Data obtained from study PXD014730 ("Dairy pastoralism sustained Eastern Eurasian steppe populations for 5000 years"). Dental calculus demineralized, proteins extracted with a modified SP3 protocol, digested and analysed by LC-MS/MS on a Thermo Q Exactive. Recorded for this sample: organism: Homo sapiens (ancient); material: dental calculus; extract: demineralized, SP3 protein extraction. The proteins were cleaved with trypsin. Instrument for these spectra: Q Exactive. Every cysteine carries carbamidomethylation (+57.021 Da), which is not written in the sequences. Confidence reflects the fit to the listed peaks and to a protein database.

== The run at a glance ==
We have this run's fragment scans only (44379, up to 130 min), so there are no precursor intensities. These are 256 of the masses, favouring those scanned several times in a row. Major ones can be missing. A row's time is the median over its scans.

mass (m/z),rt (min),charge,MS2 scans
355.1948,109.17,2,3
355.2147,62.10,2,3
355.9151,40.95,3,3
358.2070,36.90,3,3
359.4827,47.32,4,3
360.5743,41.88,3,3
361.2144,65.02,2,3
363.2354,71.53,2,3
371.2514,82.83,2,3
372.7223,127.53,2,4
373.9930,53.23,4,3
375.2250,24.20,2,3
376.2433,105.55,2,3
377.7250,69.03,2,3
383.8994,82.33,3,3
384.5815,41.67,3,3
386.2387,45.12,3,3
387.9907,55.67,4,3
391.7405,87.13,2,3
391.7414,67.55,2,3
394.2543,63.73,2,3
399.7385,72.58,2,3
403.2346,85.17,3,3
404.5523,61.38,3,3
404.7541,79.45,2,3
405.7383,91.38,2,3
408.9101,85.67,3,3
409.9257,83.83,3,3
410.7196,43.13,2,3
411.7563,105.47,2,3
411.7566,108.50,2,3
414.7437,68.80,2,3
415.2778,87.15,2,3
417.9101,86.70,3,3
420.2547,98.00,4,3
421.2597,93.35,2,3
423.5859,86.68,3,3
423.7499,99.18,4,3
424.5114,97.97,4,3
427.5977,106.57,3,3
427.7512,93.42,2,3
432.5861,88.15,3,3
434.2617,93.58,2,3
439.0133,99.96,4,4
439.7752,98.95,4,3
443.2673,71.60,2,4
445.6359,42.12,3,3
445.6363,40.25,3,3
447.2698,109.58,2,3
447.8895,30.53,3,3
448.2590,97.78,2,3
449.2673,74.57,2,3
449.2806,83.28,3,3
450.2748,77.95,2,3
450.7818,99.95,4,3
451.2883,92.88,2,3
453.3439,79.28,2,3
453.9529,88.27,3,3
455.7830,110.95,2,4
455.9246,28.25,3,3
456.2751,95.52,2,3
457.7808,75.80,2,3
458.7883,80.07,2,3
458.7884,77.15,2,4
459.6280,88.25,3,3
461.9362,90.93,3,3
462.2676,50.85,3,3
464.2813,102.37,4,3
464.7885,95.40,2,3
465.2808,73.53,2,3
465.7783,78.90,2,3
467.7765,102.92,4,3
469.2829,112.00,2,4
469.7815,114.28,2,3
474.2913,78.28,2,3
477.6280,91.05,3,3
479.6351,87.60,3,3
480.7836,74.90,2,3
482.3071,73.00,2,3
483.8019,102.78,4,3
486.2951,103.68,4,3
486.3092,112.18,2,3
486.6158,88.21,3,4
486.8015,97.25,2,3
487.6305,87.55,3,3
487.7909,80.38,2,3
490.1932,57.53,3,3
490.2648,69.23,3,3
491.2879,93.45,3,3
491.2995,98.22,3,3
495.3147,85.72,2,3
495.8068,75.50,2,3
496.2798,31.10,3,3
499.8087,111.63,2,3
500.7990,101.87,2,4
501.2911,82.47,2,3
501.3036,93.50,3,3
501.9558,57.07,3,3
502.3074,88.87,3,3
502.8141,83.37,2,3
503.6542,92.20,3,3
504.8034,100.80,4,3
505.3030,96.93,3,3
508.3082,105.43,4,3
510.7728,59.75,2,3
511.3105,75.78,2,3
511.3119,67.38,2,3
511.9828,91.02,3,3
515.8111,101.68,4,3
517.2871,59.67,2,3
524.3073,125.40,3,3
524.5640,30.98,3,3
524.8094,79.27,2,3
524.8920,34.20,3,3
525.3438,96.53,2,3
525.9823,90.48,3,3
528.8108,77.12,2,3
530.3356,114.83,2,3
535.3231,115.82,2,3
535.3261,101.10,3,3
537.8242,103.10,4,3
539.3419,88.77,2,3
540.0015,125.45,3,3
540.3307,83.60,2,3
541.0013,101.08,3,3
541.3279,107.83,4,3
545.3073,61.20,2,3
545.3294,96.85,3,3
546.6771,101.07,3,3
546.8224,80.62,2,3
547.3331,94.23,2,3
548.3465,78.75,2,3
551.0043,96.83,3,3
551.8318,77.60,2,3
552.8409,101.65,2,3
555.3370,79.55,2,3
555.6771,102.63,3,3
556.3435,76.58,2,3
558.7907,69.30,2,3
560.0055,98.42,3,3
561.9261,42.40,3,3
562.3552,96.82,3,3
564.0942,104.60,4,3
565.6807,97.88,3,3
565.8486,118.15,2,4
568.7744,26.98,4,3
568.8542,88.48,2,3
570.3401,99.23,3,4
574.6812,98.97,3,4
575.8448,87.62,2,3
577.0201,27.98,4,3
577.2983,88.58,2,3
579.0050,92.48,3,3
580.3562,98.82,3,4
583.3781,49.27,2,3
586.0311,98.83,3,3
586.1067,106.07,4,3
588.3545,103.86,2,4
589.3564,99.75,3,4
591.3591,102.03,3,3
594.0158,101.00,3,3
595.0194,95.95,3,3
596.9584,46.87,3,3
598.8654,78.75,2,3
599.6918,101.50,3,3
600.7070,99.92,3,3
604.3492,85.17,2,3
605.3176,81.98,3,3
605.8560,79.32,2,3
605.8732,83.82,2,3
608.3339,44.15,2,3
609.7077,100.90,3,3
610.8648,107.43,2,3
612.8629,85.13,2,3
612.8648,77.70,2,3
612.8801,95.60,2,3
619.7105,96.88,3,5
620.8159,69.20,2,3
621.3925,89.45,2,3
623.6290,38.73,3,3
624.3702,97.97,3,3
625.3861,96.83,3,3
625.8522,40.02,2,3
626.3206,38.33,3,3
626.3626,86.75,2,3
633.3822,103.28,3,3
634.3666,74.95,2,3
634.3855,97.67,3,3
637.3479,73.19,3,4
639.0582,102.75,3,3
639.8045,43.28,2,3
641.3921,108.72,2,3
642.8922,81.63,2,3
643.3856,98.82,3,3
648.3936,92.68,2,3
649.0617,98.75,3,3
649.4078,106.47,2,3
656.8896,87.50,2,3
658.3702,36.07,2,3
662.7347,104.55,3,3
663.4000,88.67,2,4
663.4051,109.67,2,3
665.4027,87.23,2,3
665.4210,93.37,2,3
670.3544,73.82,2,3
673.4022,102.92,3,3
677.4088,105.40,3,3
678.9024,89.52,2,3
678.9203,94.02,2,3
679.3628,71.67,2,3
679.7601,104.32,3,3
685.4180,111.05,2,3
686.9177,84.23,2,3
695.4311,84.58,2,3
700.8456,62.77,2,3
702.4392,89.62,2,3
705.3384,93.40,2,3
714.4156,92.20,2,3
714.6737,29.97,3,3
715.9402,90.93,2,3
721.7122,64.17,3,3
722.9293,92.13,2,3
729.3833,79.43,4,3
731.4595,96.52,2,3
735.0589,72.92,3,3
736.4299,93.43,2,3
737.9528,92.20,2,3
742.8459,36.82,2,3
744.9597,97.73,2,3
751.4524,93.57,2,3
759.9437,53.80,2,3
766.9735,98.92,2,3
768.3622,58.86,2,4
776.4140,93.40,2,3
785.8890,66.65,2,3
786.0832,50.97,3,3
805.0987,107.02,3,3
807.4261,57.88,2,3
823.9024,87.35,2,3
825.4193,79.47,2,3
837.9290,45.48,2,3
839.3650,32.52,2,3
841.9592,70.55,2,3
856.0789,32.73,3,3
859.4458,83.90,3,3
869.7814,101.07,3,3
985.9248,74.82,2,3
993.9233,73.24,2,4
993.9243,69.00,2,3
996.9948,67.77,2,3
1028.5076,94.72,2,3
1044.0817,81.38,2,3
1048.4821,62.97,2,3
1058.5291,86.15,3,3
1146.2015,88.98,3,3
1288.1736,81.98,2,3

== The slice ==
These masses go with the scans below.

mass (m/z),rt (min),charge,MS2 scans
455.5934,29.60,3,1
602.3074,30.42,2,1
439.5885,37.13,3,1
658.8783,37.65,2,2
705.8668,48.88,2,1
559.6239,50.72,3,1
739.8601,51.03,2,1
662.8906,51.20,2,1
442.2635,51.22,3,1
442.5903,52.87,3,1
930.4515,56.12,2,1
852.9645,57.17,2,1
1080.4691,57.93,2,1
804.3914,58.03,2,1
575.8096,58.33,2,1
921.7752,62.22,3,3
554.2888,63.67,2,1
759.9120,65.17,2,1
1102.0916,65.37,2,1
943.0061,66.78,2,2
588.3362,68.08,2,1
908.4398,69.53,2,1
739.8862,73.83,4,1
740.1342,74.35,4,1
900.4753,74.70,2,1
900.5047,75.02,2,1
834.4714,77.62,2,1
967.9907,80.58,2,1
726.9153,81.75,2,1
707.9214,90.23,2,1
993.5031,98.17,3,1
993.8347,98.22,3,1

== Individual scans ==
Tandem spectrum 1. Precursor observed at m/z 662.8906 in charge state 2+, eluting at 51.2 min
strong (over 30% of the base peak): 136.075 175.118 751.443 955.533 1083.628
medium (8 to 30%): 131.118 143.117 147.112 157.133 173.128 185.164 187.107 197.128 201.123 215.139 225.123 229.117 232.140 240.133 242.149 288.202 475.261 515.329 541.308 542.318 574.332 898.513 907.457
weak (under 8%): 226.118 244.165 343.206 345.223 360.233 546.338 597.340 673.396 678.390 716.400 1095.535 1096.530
Fragment assignments: [(175.118, "y1+"), (343.206, "y3+"), (541.308, "y5+"), (751.443, "y7+"), (898.513, "y8+"), (955.533, "y9+"), (1083.628, "y10+"), (542.318, "y10++"), (242.149, "b2+"), (574.332, "b5+"), (597.340, "y11-H2O++"), (225.123, "b2-NH3+"), (546.338, "a5+")]
First choice: LQKGFPLPTPAR, probability 0.99

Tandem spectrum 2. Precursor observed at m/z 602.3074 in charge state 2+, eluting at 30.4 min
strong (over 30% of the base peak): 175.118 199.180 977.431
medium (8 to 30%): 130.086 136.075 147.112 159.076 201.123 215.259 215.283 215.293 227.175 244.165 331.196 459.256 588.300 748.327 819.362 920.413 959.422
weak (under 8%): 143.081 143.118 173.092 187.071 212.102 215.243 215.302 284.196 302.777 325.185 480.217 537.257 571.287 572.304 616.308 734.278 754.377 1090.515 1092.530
Fragment assignments: [(147.112, "y1+"), (244.165, "y2+"), (331.196, "y3+"), (459.256, "y5+"), (588.300, "y6+"), (748.327, "y7+"), (819.362, "y8+"), (920.413, "y9+"), (977.431, "y10+"), (1090.515, "y11+"), (227.175, "b2+"), (284.196, "b3+"), (616.308, "b6+"), (130.086, "y1-NH3+"), (959.422, "y10-H2O+"), (480.217, "y10-H2O++"), (199.180, "a2+"), (159.076, "internal-GT"), (173.092, "internal-TA"), (187.071, "internal-EG")]
First choice: LIGTACEGASPK, probability 0.99

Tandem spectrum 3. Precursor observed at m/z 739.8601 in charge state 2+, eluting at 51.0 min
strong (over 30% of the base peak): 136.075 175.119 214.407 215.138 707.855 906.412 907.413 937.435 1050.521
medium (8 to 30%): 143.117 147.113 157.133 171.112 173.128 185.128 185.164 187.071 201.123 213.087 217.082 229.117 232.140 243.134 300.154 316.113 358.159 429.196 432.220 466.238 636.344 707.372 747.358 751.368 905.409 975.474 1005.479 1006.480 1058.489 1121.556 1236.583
Fragment assignments: [(175.119, "y1+"), (432.220, "y4+"), (747.358, "y7+"), (975.474, "y9+"), (185.128, "b2+"), (157.133, "a2+")]
First choice: AIM[+15.9949]TAN[+0.9840]LSLDAADR, probability 0.50

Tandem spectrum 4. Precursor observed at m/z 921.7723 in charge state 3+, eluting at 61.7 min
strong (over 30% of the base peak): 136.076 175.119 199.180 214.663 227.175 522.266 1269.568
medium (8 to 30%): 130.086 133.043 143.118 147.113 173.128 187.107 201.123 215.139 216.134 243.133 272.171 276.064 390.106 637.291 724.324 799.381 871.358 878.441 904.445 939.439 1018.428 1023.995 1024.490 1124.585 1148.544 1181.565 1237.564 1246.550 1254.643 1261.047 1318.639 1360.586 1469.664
Fragment assignments: [(175.119, "y1+"), (272.171, "y2+"), (522.266, "y4+"), (637.291, "y5+"), (724.324, "y6+"), (871.358, "y7+"), (1018.428, "y8+"), (1246.550, "y10+"), (1360.586, "y11+"), (1023.995, "y18++"), (227.175, "b2+"), (1237.564, "b22-H2O++"), (199.180, "a2+"), (173.128, "internal-TV-CO"), (187.107, "internal-VS"), (201.123, "internal-TV"), (215.139, "internal-IT"), (216.134, "internal-SK"), (276.064, "internal-CD"), (390.106, "internal-CDN"), (133.043, "imm. C(cam)"), (136.076, "imm. Y"), (1024.490, "y18++ isotope")]
First choice: IICDNTGITTVSKNN[+0.9840]IFM[+15.9949]SN[+0.9840]SYPR, probability 0.75 / IICDNTGITTVSKN[+0.9840]NIFM[+15.9949]SN[+0.9840]SYPR, probability 0.10

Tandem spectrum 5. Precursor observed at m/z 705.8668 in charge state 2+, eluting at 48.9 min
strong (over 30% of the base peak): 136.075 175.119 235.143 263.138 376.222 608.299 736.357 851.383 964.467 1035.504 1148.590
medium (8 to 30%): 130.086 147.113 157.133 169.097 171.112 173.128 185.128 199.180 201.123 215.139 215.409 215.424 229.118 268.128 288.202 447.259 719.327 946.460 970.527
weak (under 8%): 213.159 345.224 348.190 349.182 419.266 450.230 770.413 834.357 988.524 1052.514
Fragment assignments: [(175.119, "y1+"), (349.182, "y3+"), (450.230, "y4+"), (608.299, "y6+"), (736.357, "y7+"), (851.383, "y8+"), (964.467, "y9+"), (1035.504, "y10+"), (1148.590, "y11+"), (263.138, "b2+"), (376.222, "b3+"), (447.259, "b4+"), (719.327, "y7-NH3+"), (834.357, "y8-NH3+"), (946.460, "y9-H2O+"), (235.143, "a2+"), (419.266, "a4+"), (157.133, "internal-LA-CO"), (185.128, "internal-LA"), (201.123, "internal-ID-CO"), (213.159, "internal-VL"), (229.118, "internal-ID"), (136.075, "imm. Y")]
First choice: YVLAIDQGTTSSR, probability 0.99

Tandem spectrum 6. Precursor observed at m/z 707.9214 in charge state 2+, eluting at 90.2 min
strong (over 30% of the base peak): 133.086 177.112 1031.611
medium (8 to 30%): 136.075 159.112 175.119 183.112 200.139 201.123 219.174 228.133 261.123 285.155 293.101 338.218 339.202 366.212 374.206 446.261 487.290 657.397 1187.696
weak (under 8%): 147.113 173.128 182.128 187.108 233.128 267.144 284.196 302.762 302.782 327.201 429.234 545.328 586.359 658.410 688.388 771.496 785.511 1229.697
Fragment assignments: [(147.113, "y1+"), (446.261, "y4+"), (545.328, "y5+"), (658.410, "y6+"), (771.496, "y7+"), (1031.611, "y9+"), (1187.696, "y11+"), (228.133, "b2+"), (285.155, "b3+"), (429.234, "y4-NH3+"), (267.144, "b3-H2O+"), (366.212, "b4-H2O+"), (200.139, "a2+"), (284.196, "internal-LVA"), (374.206, "internal-PYI"), (487.290, "internal-PYIL"), (586.359, "internal-PYILV"), (657.397, "internal-PYILVA"), (136.075, "imm. Y")]
First choice: QVGVPYILVALN[+0.9840]K, probability 0.95

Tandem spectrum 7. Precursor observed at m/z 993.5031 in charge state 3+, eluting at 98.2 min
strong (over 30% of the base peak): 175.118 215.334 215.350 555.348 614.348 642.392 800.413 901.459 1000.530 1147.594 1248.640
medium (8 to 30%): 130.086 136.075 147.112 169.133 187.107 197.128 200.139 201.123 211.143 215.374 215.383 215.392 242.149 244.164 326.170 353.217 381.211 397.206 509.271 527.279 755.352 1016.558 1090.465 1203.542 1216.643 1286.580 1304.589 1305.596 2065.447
Fragment assignments: [(147.112, "y1+"), (614.348, "y6+"), (800.413, "y8+"), (901.459, "y9+"), (1000.530, "y10+"), (1147.594, "y11+"), (1248.640, "y12+"), (527.279, "b5+"), (1090.465, "b10+"), (1203.542, "b11+"), (1304.589, "b12+"), (130.086, "y1-NH3+"), (201.123, "y2-NH3+"), (381.211, "b4-NH3+"), (509.271, "b5-H2O+"), (1286.580, "b12-H2O+"), (200.139, "a2+"), (169.133, "internal-PV-CO"), (197.128, "internal-PV"), (326.170, "internal-EPV"), (397.206, "internal-PVEA"), (1305.596, "b12+ isotope")]
First choice: QVGLEDFADDLTGPSALTFVTGEPVEAAK isolated at M+1, probability 0.90

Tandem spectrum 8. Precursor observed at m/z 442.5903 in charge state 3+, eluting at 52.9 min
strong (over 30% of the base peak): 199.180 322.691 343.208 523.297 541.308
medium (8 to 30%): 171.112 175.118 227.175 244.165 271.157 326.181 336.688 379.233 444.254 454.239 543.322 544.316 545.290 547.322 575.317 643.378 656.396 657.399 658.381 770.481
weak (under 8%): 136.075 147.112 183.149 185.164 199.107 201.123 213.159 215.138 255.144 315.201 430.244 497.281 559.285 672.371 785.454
Against scan 1, the neutral mass is about 0.98 Da heavier. The peaks in common include scan 1's y1+, y3+ and y5+. Shifted by that mass: scan 1's b5+ to 575.317.
Fragment assignments: [(175.118, "y1+"), (343.208, "y3+"), (444.254, "y4+"), (541.308, "y5+"), (271.157, "y5++"), (575.317, "b5+"), (672.371, "b6+"), (336.688, "b6++"), (785.454, "b7+"), (326.181, "y3-NH3+"), (523.297, "y5-H2O+"), (215.138, "a2+"), (547.322, "a5+"), (171.112, "internal-PT-CO"), (199.107, "internal-PT"), (430.244, "internal-KGFP")]
First choice: LQ[+0.9840]KGFPLPTPAR, probability 0.95

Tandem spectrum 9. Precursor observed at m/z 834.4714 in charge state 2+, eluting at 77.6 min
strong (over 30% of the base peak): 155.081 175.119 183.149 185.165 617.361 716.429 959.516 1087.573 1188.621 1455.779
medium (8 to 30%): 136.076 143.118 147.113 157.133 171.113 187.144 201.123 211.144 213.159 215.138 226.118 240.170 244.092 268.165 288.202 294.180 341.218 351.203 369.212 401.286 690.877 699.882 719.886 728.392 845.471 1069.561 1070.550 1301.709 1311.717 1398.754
Fragment assignments: -
First choice: none found

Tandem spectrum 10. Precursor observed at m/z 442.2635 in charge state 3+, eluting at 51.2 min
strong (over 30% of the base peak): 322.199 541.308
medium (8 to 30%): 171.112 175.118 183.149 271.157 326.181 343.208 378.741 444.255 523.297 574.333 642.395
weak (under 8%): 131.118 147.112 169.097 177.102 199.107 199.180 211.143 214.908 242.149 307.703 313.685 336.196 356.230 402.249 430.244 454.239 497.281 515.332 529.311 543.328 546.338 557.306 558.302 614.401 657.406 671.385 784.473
The same neutral mass as scan 1, in a different charge state and at about the same time. Shared peaks include that scan's b2+, b5+, y1+, y3+ and y5+.
Fragment assignments: [(175.118, "y1+"), (343.208, "y3+"), (444.255, "y4+"), (541.308, "y5+"), (271.157, "y5++"), (242.149, "b2+"), (574.333, "b5+"), (671.385, "b6+"), (336.196, "b6++"), (784.473, "b7+"), (326.181, "y3-NH3+"), (523.297, "y5-H2O+"), (557.306, "b5-NH3+"), (546.338, "a5+"), (169.097, "internal-PA"), (171.112, "internal-PT-CO"), (183.149, "internal-PL-CO"), (199.107, "internal-PT"), (211.143, "internal-PL"), (430.244, "internal-KGFP")]
First choice: LQKGFPLPTPAR, probability 0.99

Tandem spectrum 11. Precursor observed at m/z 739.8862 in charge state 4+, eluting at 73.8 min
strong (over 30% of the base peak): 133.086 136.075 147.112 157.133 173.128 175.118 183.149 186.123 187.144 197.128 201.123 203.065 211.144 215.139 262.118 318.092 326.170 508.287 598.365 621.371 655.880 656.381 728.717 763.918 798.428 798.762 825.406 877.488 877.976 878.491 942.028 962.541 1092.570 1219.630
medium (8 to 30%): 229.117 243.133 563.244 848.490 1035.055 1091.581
Fragment assignments: [(175.118, "y1+"), (598.365, "y11++"), (655.880, "y12++"), (763.918, "y14++"), (877.976, "y16++"), (942.028, "y17++"), (1035.055, "y19++"), (1092.570, "y20++"), (728.717, "y20+++"), (798.762, "y22+++"), (203.065, "b2+"), (563.244, "b5+"), (186.123, "y3-H2O++"), (326.170, "internal-PLD"), (656.381, "y12++ isotope")]
First choice: SDFNVPLDADKN[+0.9840]ITDDGRIQAALPTLR, probability 0.80

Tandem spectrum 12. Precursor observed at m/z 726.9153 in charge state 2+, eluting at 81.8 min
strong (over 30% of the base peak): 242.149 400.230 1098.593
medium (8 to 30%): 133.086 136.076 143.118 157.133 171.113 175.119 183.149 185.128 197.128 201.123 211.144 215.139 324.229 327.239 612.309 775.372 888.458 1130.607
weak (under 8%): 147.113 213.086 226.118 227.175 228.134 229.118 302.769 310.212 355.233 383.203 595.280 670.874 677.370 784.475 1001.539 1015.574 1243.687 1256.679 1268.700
Fragment assignments: [(175.119, "y1+"), (400.230, "y3+"), (612.309, "y5+"), (775.372, "y6+"), (888.458, "y7+"), (1001.539, "y8+"), (1098.593, "y9+"), (1268.700, "y11+"), (185.128, "b2+"), (242.149, "b3+"), (355.233, "b4+"), (383.203, "y3-NH3+"), (595.280, "y5-NH3+"), (157.133, "a2+"), (327.239, "a4+"), (143.118, "internal-IG-CO"), (171.113, "internal-IG"), (183.149, "internal-LP-CO"), (211.144, "internal-LP"), (213.086, "internal-PD"), (226.118, "internal-PQ"), (227.175, "internal-LL"), (324.229, "internal-LPL"), (136.076, "imm. Y")]
First choice: AIGLPLLYPDPQR, probability 0.99

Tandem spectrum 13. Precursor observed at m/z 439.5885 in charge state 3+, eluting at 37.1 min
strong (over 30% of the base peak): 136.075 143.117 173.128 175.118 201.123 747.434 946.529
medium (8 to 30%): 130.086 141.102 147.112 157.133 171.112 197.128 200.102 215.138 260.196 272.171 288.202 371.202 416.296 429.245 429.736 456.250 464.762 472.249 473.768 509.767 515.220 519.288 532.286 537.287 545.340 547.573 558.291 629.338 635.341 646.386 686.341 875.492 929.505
Fragment assignments: [(147.112, "y1+"), (416.296, "y3+"), (545.340, "y4+"), (646.386, "y5+"), (747.434, "y6+"), (875.492, "y7+"), (946.529, "y8+"), (473.768, "y8++"), (171.112, "b2+"), (130.086, "y1-NH3+"), (429.245, "y7-H2O++"), (429.736, "y7-NH3++"), (929.505, "y8-NH3+"), (464.762, "y8-H2O++"), (143.117, "a2+"), (173.128, "internal-TV-CO"), (197.128, "internal-LT-H2O"), (200.102, "internal-AQ"), (201.123, "internal-TV"), (215.138, "internal-LT")]
First choice: GLTVAQTTELRK, probability 0.99
Further peaks fit a co-eluting peptide: RVDTVDPPYPR (3+), giving y1+ 175.118, y2+ 272.171, b3+ 371.202, b4+ 472.249, y4+ 532.286, y5+ 629.338, b6+ 686.341

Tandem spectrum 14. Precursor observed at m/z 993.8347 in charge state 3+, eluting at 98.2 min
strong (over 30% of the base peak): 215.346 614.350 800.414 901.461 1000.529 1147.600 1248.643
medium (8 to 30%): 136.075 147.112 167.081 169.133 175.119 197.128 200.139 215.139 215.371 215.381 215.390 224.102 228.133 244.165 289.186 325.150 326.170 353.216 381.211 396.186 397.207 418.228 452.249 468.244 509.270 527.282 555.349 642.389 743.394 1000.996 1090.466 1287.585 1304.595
Fragment assignments: [(147.112, "y1+"), (289.186, "y3+"), (418.228, "y4+"), (614.350, "y6+"), (743.394, "y7+"), (800.414, "y8+"), (901.461, "y9+"), (1000.529, "y10+"), (1147.600, "y11+"), (1248.643, "y12+"), (228.133, "b2+"), (527.282, "b5+"), (1090.466, "b10+"), (1304.595, "b12+"), (381.211, "b4-NH3+"), (509.270, "b5-H2O+"), (200.139, "a2+"), (169.133, "internal-PV-CO"), (197.128, "internal-PV"), (215.139, "internal-LT"), (326.170, "internal-EPV"), (397.207, "internal-PVEA"), (468.244, "internal-PVEAA")]
First choice: QVGLEDFADDLTGPSALTFVTGEPVEAAK isolated at M+2, probability 0.99

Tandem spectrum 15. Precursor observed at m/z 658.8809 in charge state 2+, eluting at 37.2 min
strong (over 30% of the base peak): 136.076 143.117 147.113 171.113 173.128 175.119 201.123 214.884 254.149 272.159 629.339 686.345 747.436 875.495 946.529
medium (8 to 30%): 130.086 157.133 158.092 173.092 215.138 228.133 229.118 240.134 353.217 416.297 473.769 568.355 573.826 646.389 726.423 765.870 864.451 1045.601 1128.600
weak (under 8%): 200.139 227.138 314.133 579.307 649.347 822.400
Same neutral mass as scan 13, at another charge and at about the same time. Shared peaks include scan 13's b2+, y1+, y3+, y5+, y6+, y7+, y8+ and y8++.
Fragment assignments: [(147.113, "y1+"), (416.297, "y3+"), (646.389, "y5+"), (747.436, "y6+"), (875.495, "y7+"), (946.529, "y8+"), (473.769, "y8++"), (1045.601, "y9+"), (573.826, "y10++"), (171.113, "b2+"), (272.159, "b3+"), (130.086, "y1-NH3+"), (254.149, "b3-H2O+"), (353.217, "b4-H2O+"), (143.117, "a2+"), (173.128, "internal-TV-CO"), (201.123, "internal-TV"), (215.138, "internal-LT")]
First choice: GLTVAQTTELRK, probability 0.99

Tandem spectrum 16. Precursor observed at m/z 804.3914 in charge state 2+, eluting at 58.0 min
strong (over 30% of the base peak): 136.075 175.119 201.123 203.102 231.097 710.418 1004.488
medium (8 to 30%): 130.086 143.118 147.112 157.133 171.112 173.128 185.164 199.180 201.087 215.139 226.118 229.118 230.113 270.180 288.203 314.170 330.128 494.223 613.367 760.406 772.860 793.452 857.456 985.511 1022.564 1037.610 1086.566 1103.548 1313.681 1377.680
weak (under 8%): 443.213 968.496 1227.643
Fragment assignments: [(613.367, "y5+"), (710.418, "y6+"), (857.456, "y7+"), (985.511, "y8+"), (1086.566, "y9+"), (1377.680, "y12+"), (231.097, "b2+"), (793.452, "y7-CH4SO+"), (1022.564, "y9-CH4SO+"), (1313.681, "y12-CH4SO+"), (203.102, "a2+")]
First choice: TESGFTQM[+15.9949]PPRDIL, probability 0.90

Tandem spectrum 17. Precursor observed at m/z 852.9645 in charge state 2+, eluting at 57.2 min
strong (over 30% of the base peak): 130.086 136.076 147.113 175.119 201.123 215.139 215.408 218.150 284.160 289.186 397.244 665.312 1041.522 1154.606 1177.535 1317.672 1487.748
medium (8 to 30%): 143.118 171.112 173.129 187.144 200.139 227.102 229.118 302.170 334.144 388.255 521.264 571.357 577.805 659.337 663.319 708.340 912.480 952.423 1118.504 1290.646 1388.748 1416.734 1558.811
Fragment assignments: [(147.113, "y1+"), (218.150, "y2+"), (289.186, "y3+"), (388.255, "y4+"), (571.357, "b5+"), (912.480, "b8+"), (1041.522, "b9+"), (521.264, "b9++"), (1154.606, "b10+"), (577.805, "b10++"), (1317.672, "b11+"), (659.337, "b11++"), (1416.734, "b12+"), (1558.811, "b14+"), (130.086, "y1-NH3+"), (200.139, "y2-H2O+"), (201.123, "y2-NH3+"), (1388.748, "a12+"), (143.118, "internal-VA-CO"), (171.112, "internal-VA"), (187.144, "internal-LT-CO"), (215.139, "internal-LT"), (227.102, "internal-PE"), (284.160, "internal-LTS-H2O"), (302.170, "internal-LTS"), (136.076, "imm. Y")]
First choice: RLTSLPEDELYVAAK, probability 0.99

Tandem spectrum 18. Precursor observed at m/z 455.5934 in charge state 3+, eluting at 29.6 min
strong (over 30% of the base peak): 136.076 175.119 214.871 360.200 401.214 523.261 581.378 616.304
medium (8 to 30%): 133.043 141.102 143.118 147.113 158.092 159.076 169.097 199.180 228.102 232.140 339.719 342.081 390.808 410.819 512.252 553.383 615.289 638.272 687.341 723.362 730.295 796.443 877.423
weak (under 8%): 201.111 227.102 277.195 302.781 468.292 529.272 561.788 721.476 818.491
Fragment assignments: [(175.119, "y1+"), (401.214, "y3+"), (201.111, "y3++"), (529.272, "y4+"), (616.304, "y5+"), (687.341, "y6+"), (468.292, "b4+"), (581.378, "b5+"), (339.719, "b6++"), (158.092, "y1-NH3+"), (818.491, "b8-H2O+"), (553.383, "a5+"), (141.102, "internal-PA-CO"), (159.076, "internal-AS"), (169.097, "internal-PA"), (227.102, "internal-PE")]
First choice: LTRPLPASQPER, probability 0.99

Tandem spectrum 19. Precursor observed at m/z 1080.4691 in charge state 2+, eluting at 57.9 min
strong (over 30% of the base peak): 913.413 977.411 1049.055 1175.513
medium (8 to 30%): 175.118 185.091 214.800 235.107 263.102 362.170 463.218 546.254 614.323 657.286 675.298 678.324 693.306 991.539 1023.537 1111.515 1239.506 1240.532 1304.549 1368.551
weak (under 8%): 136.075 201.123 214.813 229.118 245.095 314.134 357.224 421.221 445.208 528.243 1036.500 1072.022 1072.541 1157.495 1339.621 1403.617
Fragment assignments: [(175.118, "y1+"), (421.221, "y3+"), (678.324, "y6+"), (1239.506, "y10+"), (1368.551, "y11+"), (263.102, "b2+"), (362.170, "b3+"), (463.218, "b4+"), (693.306, "b6+"), (357.224, "y3-CH4SO+"), (614.323, "y6-CH4SO+"), (1175.513, "y10-CH4SO+"), (1304.549, "y11-CH4SO+"), (1403.617, "y12-CH4SO+"), (445.208, "b4-H2O+"), (546.254, "b5-H2O+"), (675.298, "b6-H2O+"), (235.107, "a2+")]
First choice: DFVTTEVEPM[+31.9898]WDAADVM[+15.9949]R, probability 0.55 / DFVTTEVEPMW[+31.9898]DAADVM[+15.9949]R, probability 0.30

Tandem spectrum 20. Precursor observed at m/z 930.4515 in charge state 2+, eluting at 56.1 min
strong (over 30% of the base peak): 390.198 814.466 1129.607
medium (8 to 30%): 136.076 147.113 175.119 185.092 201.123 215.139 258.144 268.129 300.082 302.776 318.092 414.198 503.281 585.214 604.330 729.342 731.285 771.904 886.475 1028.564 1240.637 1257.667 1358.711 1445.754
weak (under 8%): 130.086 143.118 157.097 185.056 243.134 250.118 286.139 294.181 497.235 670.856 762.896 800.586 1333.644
Fragment assignments: [(147.113, "y1+"), (390.198, "y4+"), (503.281, "y5+"), (604.330, "y6+"), (814.466, "y8+"), (1028.564, "y10+"), (1129.607, "y11+"), (1257.667, "y12+"), (1358.711, "y13+"), (1445.754, "y14+"), (771.904, "y15++"), (318.092, "b3+"), (731.285, "b7+"), (130.086, "y1-NH3+"), (258.144, "y2-H2O+"), (1240.637, "y12-NH3+"), (670.856, "y13-H2O++"), (762.896, "y15-H2O++"), (185.056, "b2-H2O+"), (300.082, "b3-H2O+"), (585.214, "b6-H2O+"), (157.097, "internal-PS-CO"), (185.092, "internal-PS"), (201.123, "internal-TV"), (215.139, "internal-LT"), (268.129, "internal-PST-H2O"), (286.139, "internal-PST"), (414.198, "internal-PSTQ")]
First choice: DSDPSTQTVDPLTIGGEK, probability 0.99

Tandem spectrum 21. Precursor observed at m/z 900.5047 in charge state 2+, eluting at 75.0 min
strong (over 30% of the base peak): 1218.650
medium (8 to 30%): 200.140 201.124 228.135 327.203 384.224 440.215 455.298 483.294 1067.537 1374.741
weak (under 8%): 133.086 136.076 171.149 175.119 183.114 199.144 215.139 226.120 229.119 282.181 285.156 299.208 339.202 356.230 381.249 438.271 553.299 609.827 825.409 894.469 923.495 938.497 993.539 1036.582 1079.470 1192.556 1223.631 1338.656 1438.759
Fragment assignments: [(175.119, "y1+"), (894.469, "y8+"), (993.539, "y9+"), (1218.650, "y11+"), (609.827, "y11++"), (1374.741, "y13+"), (199.144, "b2+"), (327.203, "b4+"), (483.294, "b6+"), (171.149, "a2+"), (299.208, "a4+"), (455.298, "a6+"), (183.114, "internal-VT-H2O"), (200.140, "internal-QV-CO"), (201.124, "internal-VT"), (226.120, "internal-PQ"), (228.135, "internal-QV"), (285.156, "internal-AGVG"), (136.076, "imm. Y")]
First choice: VVAGVGVPQVTAIYEAAR, probability 0.90

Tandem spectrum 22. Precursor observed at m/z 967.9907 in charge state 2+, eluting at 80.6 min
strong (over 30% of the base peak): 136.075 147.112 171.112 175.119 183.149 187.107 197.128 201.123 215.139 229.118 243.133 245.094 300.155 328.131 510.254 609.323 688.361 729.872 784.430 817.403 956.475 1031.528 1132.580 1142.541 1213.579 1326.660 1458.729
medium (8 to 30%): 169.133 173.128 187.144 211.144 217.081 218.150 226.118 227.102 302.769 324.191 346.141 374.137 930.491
Fragment assignments: [(175.119, "y1+"), (784.430, "y8+"), (956.475, "y10+"), (1142.541, "y12+"), (1213.579, "y13+"), (1326.660, "y14+"), (324.191, "b3+"), (510.254, "b5+"), (609.323, "b6+"), (300.155, "internal-LEG")]
First choice: [-17.0265]-QVLEGVLAGEGDPEAVAAAR, probability 0.90

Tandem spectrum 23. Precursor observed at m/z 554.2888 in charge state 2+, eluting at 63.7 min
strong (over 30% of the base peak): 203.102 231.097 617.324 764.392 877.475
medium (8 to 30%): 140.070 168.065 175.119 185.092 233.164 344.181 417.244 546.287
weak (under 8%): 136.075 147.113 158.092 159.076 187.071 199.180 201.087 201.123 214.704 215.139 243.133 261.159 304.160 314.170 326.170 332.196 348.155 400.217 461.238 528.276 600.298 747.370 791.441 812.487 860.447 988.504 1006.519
Fragment assignments: [(175.119, "y1+"), (304.160, "y2+"), (417.244, "y3+"), (546.287, "y4+"), (617.324, "y5+"), (764.392, "y6+"), (877.475, "y7+"), (1006.519, "y8+"), (231.097, "b2+"), (344.181, "b3+"), (158.092, "y1-NH3+"), (400.217, "y3-NH3+"), (528.276, "y4-H2O+"), (600.298, "y5-NH3+"), (747.370, "y6-NH3+"), (860.447, "y7-NH3+"), (988.504, "y8-H2O+"), (326.170, "b3-H2O+"), (203.102, "a2+"), (201.087, "internal-AE"), (215.139, "internal-EL-CO"), (233.164, "internal-LF-CO"), (243.133, "internal-EL"), (261.159, "internal-LF"), (314.170, "internal-AEL"), (332.196, "internal-LFA"), (348.155, "internal-FAE"), (461.238, "internal-ELFA")]
First choice: TELFAELER, probability 0.99

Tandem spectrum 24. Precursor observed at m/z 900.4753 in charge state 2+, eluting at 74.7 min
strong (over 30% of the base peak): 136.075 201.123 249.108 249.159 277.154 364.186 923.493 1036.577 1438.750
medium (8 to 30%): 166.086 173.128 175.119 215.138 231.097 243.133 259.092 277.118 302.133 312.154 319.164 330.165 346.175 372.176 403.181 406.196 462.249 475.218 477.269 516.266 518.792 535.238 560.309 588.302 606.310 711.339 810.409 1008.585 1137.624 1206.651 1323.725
Fragment assignments: [(249.108, "y2+"), (711.339, "b6+"), (810.409, "b7+"), (923.493, "b8+"), (462.249, "b8++"), (1036.577, "b9+"), (518.792, "b9++"), (1137.624, "b10+"), (1323.725, "b12+"), (1438.750, "b13+"), (231.097, "y2-H2O+"), (560.309, "b10-H2O++"), (1206.651, "b11-H2O+"), (1008.585, "a9+"), (302.133, "internal-SVD"), (312.154, "internal-DIT-H2O"), (330.165, "internal-DIT"), (403.181, "internal-TSVD")]
First choice: DRPVQDVIITSVDITE, probability 0.99

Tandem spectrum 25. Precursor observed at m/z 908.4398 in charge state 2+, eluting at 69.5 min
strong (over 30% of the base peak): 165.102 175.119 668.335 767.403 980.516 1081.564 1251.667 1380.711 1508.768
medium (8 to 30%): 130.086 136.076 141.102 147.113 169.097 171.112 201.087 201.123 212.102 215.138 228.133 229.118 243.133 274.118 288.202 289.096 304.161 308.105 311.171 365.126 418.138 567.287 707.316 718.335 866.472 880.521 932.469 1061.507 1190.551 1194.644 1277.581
Fragment assignments: [(175.119, "y1+"), (567.287, "y5+"), (668.335, "y6+"), (767.403, "y7+"), (866.472, "y8+"), (980.516, "y9+"), (1081.564, "y10+"), (1194.644, "y11+"), (1251.667, "y12+"), (1380.711, "y13+"), (1508.768, "y15+"), (308.105, "b2+"), (365.126, "b3+"), (171.112, "internal-GL"), (201.087, "internal-AE"), (201.123, "internal-VT"), (215.138, "internal-LT"), (289.096, "internal-CGA"), (418.138, "internal-CGAE")]
First choice: FCGAEGLTNVVTGSTFR, probability 0.99

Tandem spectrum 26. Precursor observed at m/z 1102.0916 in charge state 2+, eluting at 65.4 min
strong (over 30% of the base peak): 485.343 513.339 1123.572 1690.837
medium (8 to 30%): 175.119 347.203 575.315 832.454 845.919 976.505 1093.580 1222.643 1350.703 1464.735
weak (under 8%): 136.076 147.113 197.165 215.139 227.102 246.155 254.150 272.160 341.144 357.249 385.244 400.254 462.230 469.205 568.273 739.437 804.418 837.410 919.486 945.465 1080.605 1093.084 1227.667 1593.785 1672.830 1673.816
Fragment assignments: [(175.119, "y1+"), (246.155, "y2+"), (347.203, "y3+"), (462.230, "y4+"), (575.315, "y5+"), (832.454, "y8+"), (919.486, "y9+"), (976.505, "y10+"), (1123.572, "y11+"), (1222.643, "y12+"), (1350.703, "y13+"), (1464.735, "y14+"), (1593.785, "y15+"), (1690.837, "y16+"), (845.919, "y16++"), (400.254, "b4+"), (513.339, "b5+"), (739.437, "b7+"), (1080.605, "b10+"), (1227.667, "b11+"), (1672.830, "y16-H2O+"), (1673.816, "y16-NH3+"), (837.410, "y16-NH3++"), (485.343, "a5+"), (1093.084, "precursor-H2O++"), (1093.580, "precursor-NH3++"), (215.139, "internal-IT"), (227.102, "internal-PE"), (254.150, "internal-ITG-H2O"), (272.160, "internal-ITG"), (341.144, "internal-PEN"), (385.244, "internal-ITGL"), (469.205, "internal-PENQ"), (568.273, "internal-PENQV")]
First choice: KITGLPENQVFGSGTVLDTAR, probability 0.99

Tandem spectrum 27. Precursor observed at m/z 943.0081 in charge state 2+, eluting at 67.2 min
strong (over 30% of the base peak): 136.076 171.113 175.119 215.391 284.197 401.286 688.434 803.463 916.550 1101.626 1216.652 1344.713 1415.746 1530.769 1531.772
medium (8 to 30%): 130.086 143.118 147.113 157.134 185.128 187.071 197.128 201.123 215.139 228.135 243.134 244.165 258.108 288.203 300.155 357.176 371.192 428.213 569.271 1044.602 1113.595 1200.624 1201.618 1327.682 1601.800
Fragment assignments: [(175.119, "y1+"), (288.203, "y2+"), (401.286, "y3+"), (688.434, "y6+"), (803.463, "y7+"), (916.550, "y8+"), (1044.602, "y9+"), (1101.626, "y10+"), (1216.652, "y11+"), (1344.713, "y12+"), (1415.746, "y13+"), (1530.769, "y14+"), (1601.800, "y15+"), (171.113, "b2+"), (284.197, "b3+"), (1327.682, "y12-NH3+"), (143.118, "a2+"), (157.134, "internal-AI-CO"), (185.128, "internal-AI"), (187.071, "internal-AD"), (201.123, "internal-TV"), (258.108, "internal-ADA"), (300.155, "internal-IAD"), (357.176, "internal-QLD"), (371.192, "internal-AIAD"), (1531.772, "y14+ isotope")]
First choice: VAIADAQDGQLDSTVLLR, probability 0.99

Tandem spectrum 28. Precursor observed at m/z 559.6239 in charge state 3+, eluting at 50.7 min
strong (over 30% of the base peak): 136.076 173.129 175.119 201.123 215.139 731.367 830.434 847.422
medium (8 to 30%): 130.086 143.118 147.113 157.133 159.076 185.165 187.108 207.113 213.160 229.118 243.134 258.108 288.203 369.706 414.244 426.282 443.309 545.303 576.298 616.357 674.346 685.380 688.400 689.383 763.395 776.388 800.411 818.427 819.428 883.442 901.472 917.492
Fragment assignments: [(175.119, "y1+"), (288.203, "y2+"), (545.303, "y4+"), (674.346, "y5+"), (731.367, "y6+"), (830.434, "y7+"), (901.472, "y8+"), (426.282, "b4+"), (616.357, "b5+"), (776.388, "b6+"), (847.422, "b7+"), (819.428, "a7+")]
First choice: ARVVW[+3.9949]CAVGEQELR, probability 0.90

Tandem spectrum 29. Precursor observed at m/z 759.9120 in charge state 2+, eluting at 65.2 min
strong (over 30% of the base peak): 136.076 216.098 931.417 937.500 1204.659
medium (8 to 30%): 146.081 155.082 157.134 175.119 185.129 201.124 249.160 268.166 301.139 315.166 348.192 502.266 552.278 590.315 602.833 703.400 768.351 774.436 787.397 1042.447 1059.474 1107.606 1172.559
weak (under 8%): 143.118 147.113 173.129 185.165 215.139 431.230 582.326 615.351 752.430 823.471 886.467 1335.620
Fragment assignments: [(147.113, "y1+"), (590.315, "y6+"), (703.400, "y7+"), (774.436, "y8+"), (937.500, "y9+"), (1107.606, "y11+"), (1204.659, "y12+"), (602.833, "y12++"), (216.098, "b2+"), (315.166, "b3+"), (582.326, "b6+"), (201.124, "y2-NH3+"), (155.082, "internal-PG"), (268.166, "internal-PGI"), (431.230, "internal-PGIY"), (502.266, "internal-PGIYA"), (615.351, "internal-PGIYAI"), (136.076, "imm. Y")]
First choice: TNVPGIYAIGDVTAK, probability 0.99
Further peaks fit a co-eluting peptide: ALYLQYTDETFR (2+), giving y1+ 175.119, b2+ 185.129, b3+ 348.192, y4+ 552.278, y6+ 768.351, y7+ 931.417, y8+ 1059.474, y9+ 1172.559, y10+ 1335.620

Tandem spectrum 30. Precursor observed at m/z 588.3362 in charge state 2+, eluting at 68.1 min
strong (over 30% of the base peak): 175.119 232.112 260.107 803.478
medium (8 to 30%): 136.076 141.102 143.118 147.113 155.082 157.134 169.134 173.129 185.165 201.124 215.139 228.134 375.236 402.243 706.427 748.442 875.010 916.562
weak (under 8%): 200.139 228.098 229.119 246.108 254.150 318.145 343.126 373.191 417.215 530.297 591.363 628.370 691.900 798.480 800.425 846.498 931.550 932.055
Fragment assignments: [(175.119, "y1+"), (706.427, "y6+"), (803.478, "y7+"), (402.243, "y7++"), (916.562, "y8+"), (260.107, "b2+"), (373.191, "b3+"), (232.112, "a2+"), (155.082, "internal-PG"), (318.145, "internal-PGY"), (417.215, "internal-PGYV"), (530.297, "internal-PGYVL"), (136.076, "imm. Y")]
First choice: CVLPGYVLVR, probability 0.70

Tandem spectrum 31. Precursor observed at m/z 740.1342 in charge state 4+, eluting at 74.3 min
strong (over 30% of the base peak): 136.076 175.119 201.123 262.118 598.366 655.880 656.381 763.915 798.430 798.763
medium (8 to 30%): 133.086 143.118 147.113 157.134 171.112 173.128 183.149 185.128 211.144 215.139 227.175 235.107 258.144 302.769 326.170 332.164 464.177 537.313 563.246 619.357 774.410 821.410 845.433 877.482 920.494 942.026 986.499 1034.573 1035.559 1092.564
Fragment assignments: [(175.119, "y1+"), (598.366, "y11++"), (655.880, "y12++"), (763.915, "y14++"), (877.482, "y16++"), (798.430, "y22+++"), (464.177, "b4+"), (563.246, "b5+"), (326.170, "internal-PLD"), (656.381, "y12++ isotope"), (798.763, "y22+++ isotope")]
First choice: SDFNVPLDADKNITDDGRIQAALPTLR isolated at M+2, probability 0.45 / SDFNVPLDADKN[+0.9840]ITDDGRIQAALPTLR isolated at M+1, probability 0.45

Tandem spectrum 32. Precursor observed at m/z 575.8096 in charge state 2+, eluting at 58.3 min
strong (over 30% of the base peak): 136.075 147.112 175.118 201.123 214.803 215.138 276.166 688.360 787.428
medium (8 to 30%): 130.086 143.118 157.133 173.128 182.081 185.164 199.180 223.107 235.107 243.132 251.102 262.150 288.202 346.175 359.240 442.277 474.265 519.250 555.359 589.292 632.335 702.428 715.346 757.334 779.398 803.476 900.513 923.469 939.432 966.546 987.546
Fragment assignments: [(175.118, "y1+"), (288.202, "y2+"), (359.240, "y3+"), (474.265, "y4+"), (589.292, "y5+"), (688.360, "y6+"), (787.428, "y7+"), (900.513, "y8+"), (987.546, "y9+"), (251.102, "b2+"), (346.175, "b3-H2O+"), (223.107, "a2+"), (173.128, "internal-SI-CO"), (201.123, "internal-SI"), (136.075, "imm. Y")]
First choice: YSIVVDDALR, probability 0.99

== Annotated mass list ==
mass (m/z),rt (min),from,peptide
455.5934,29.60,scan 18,LTRPLPASQPER
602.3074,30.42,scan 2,LIGTACEGASPK
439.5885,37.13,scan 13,GLTVAQTTELRK
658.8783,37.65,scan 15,GLTVAQTTELRK
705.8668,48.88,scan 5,YVLAIDQGTTSSR
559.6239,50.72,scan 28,ARVVW[+3.9949]CAVGEQELR
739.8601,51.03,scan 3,AIM[+15.9949]TAN[+0.9840]LSLDAADR (only a guess)
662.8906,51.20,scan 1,LQKGFPLPTPAR
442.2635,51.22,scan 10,LQKGFPLPTPAR
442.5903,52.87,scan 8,LQ[+0.9840]KGFPLPTPAR
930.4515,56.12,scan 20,DSDPSTQTVDPLTIGGEK
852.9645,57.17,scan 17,RLTSLPEDELYVAAK
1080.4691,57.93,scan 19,DFVTTEVEPM[+31.9898]WDAADVM[+15.9949]R (site uncertain)
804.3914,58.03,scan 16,TESGFTQM[+15.9949]PPRDIL
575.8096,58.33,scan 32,YSIVVDDALR
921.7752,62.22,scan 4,IICDNTGITTVSKNN[+0.9840]IFM[+15.9949]SN[+0.9840]SYPR (site uncertain)
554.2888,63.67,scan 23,TELFAELER
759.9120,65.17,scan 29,TNVPGIYAIGDVTAK
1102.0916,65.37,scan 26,KITGLPENQVFGSGTVLDTAR
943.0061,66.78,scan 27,VAIADAQDGQLDSTVLLR
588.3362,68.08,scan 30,CVLPGYVLVR (uncertain)
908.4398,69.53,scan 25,FCGAEGLTNVVTGSTFR
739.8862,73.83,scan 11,SDFNVPLDADKN[+0.9840]ITDDGRIQAALPTLR (uncertain)
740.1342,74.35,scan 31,SDFNVPLDADKNITDDGRIQAALPTLR isolated at M+2 (uncertain)
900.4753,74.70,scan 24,DRPVQDVIITSVDITE
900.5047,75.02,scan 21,VVAGVGVPQVTAIYEAAR
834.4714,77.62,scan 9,no label
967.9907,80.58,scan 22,[-17.0265]-QVLEGVLAGEGDPEAVAAAR
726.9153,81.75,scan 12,AIGLPLLYPDPQR
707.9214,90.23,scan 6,QVGVPYILVALN[+0.9840]K
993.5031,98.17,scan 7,QVGLEDFADDLTGPSALTFVTGEPVEAAK isolated at M+1
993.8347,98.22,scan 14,QVGLEDFADDLTGPSALTFVTGEPVEAAK isolated at M+2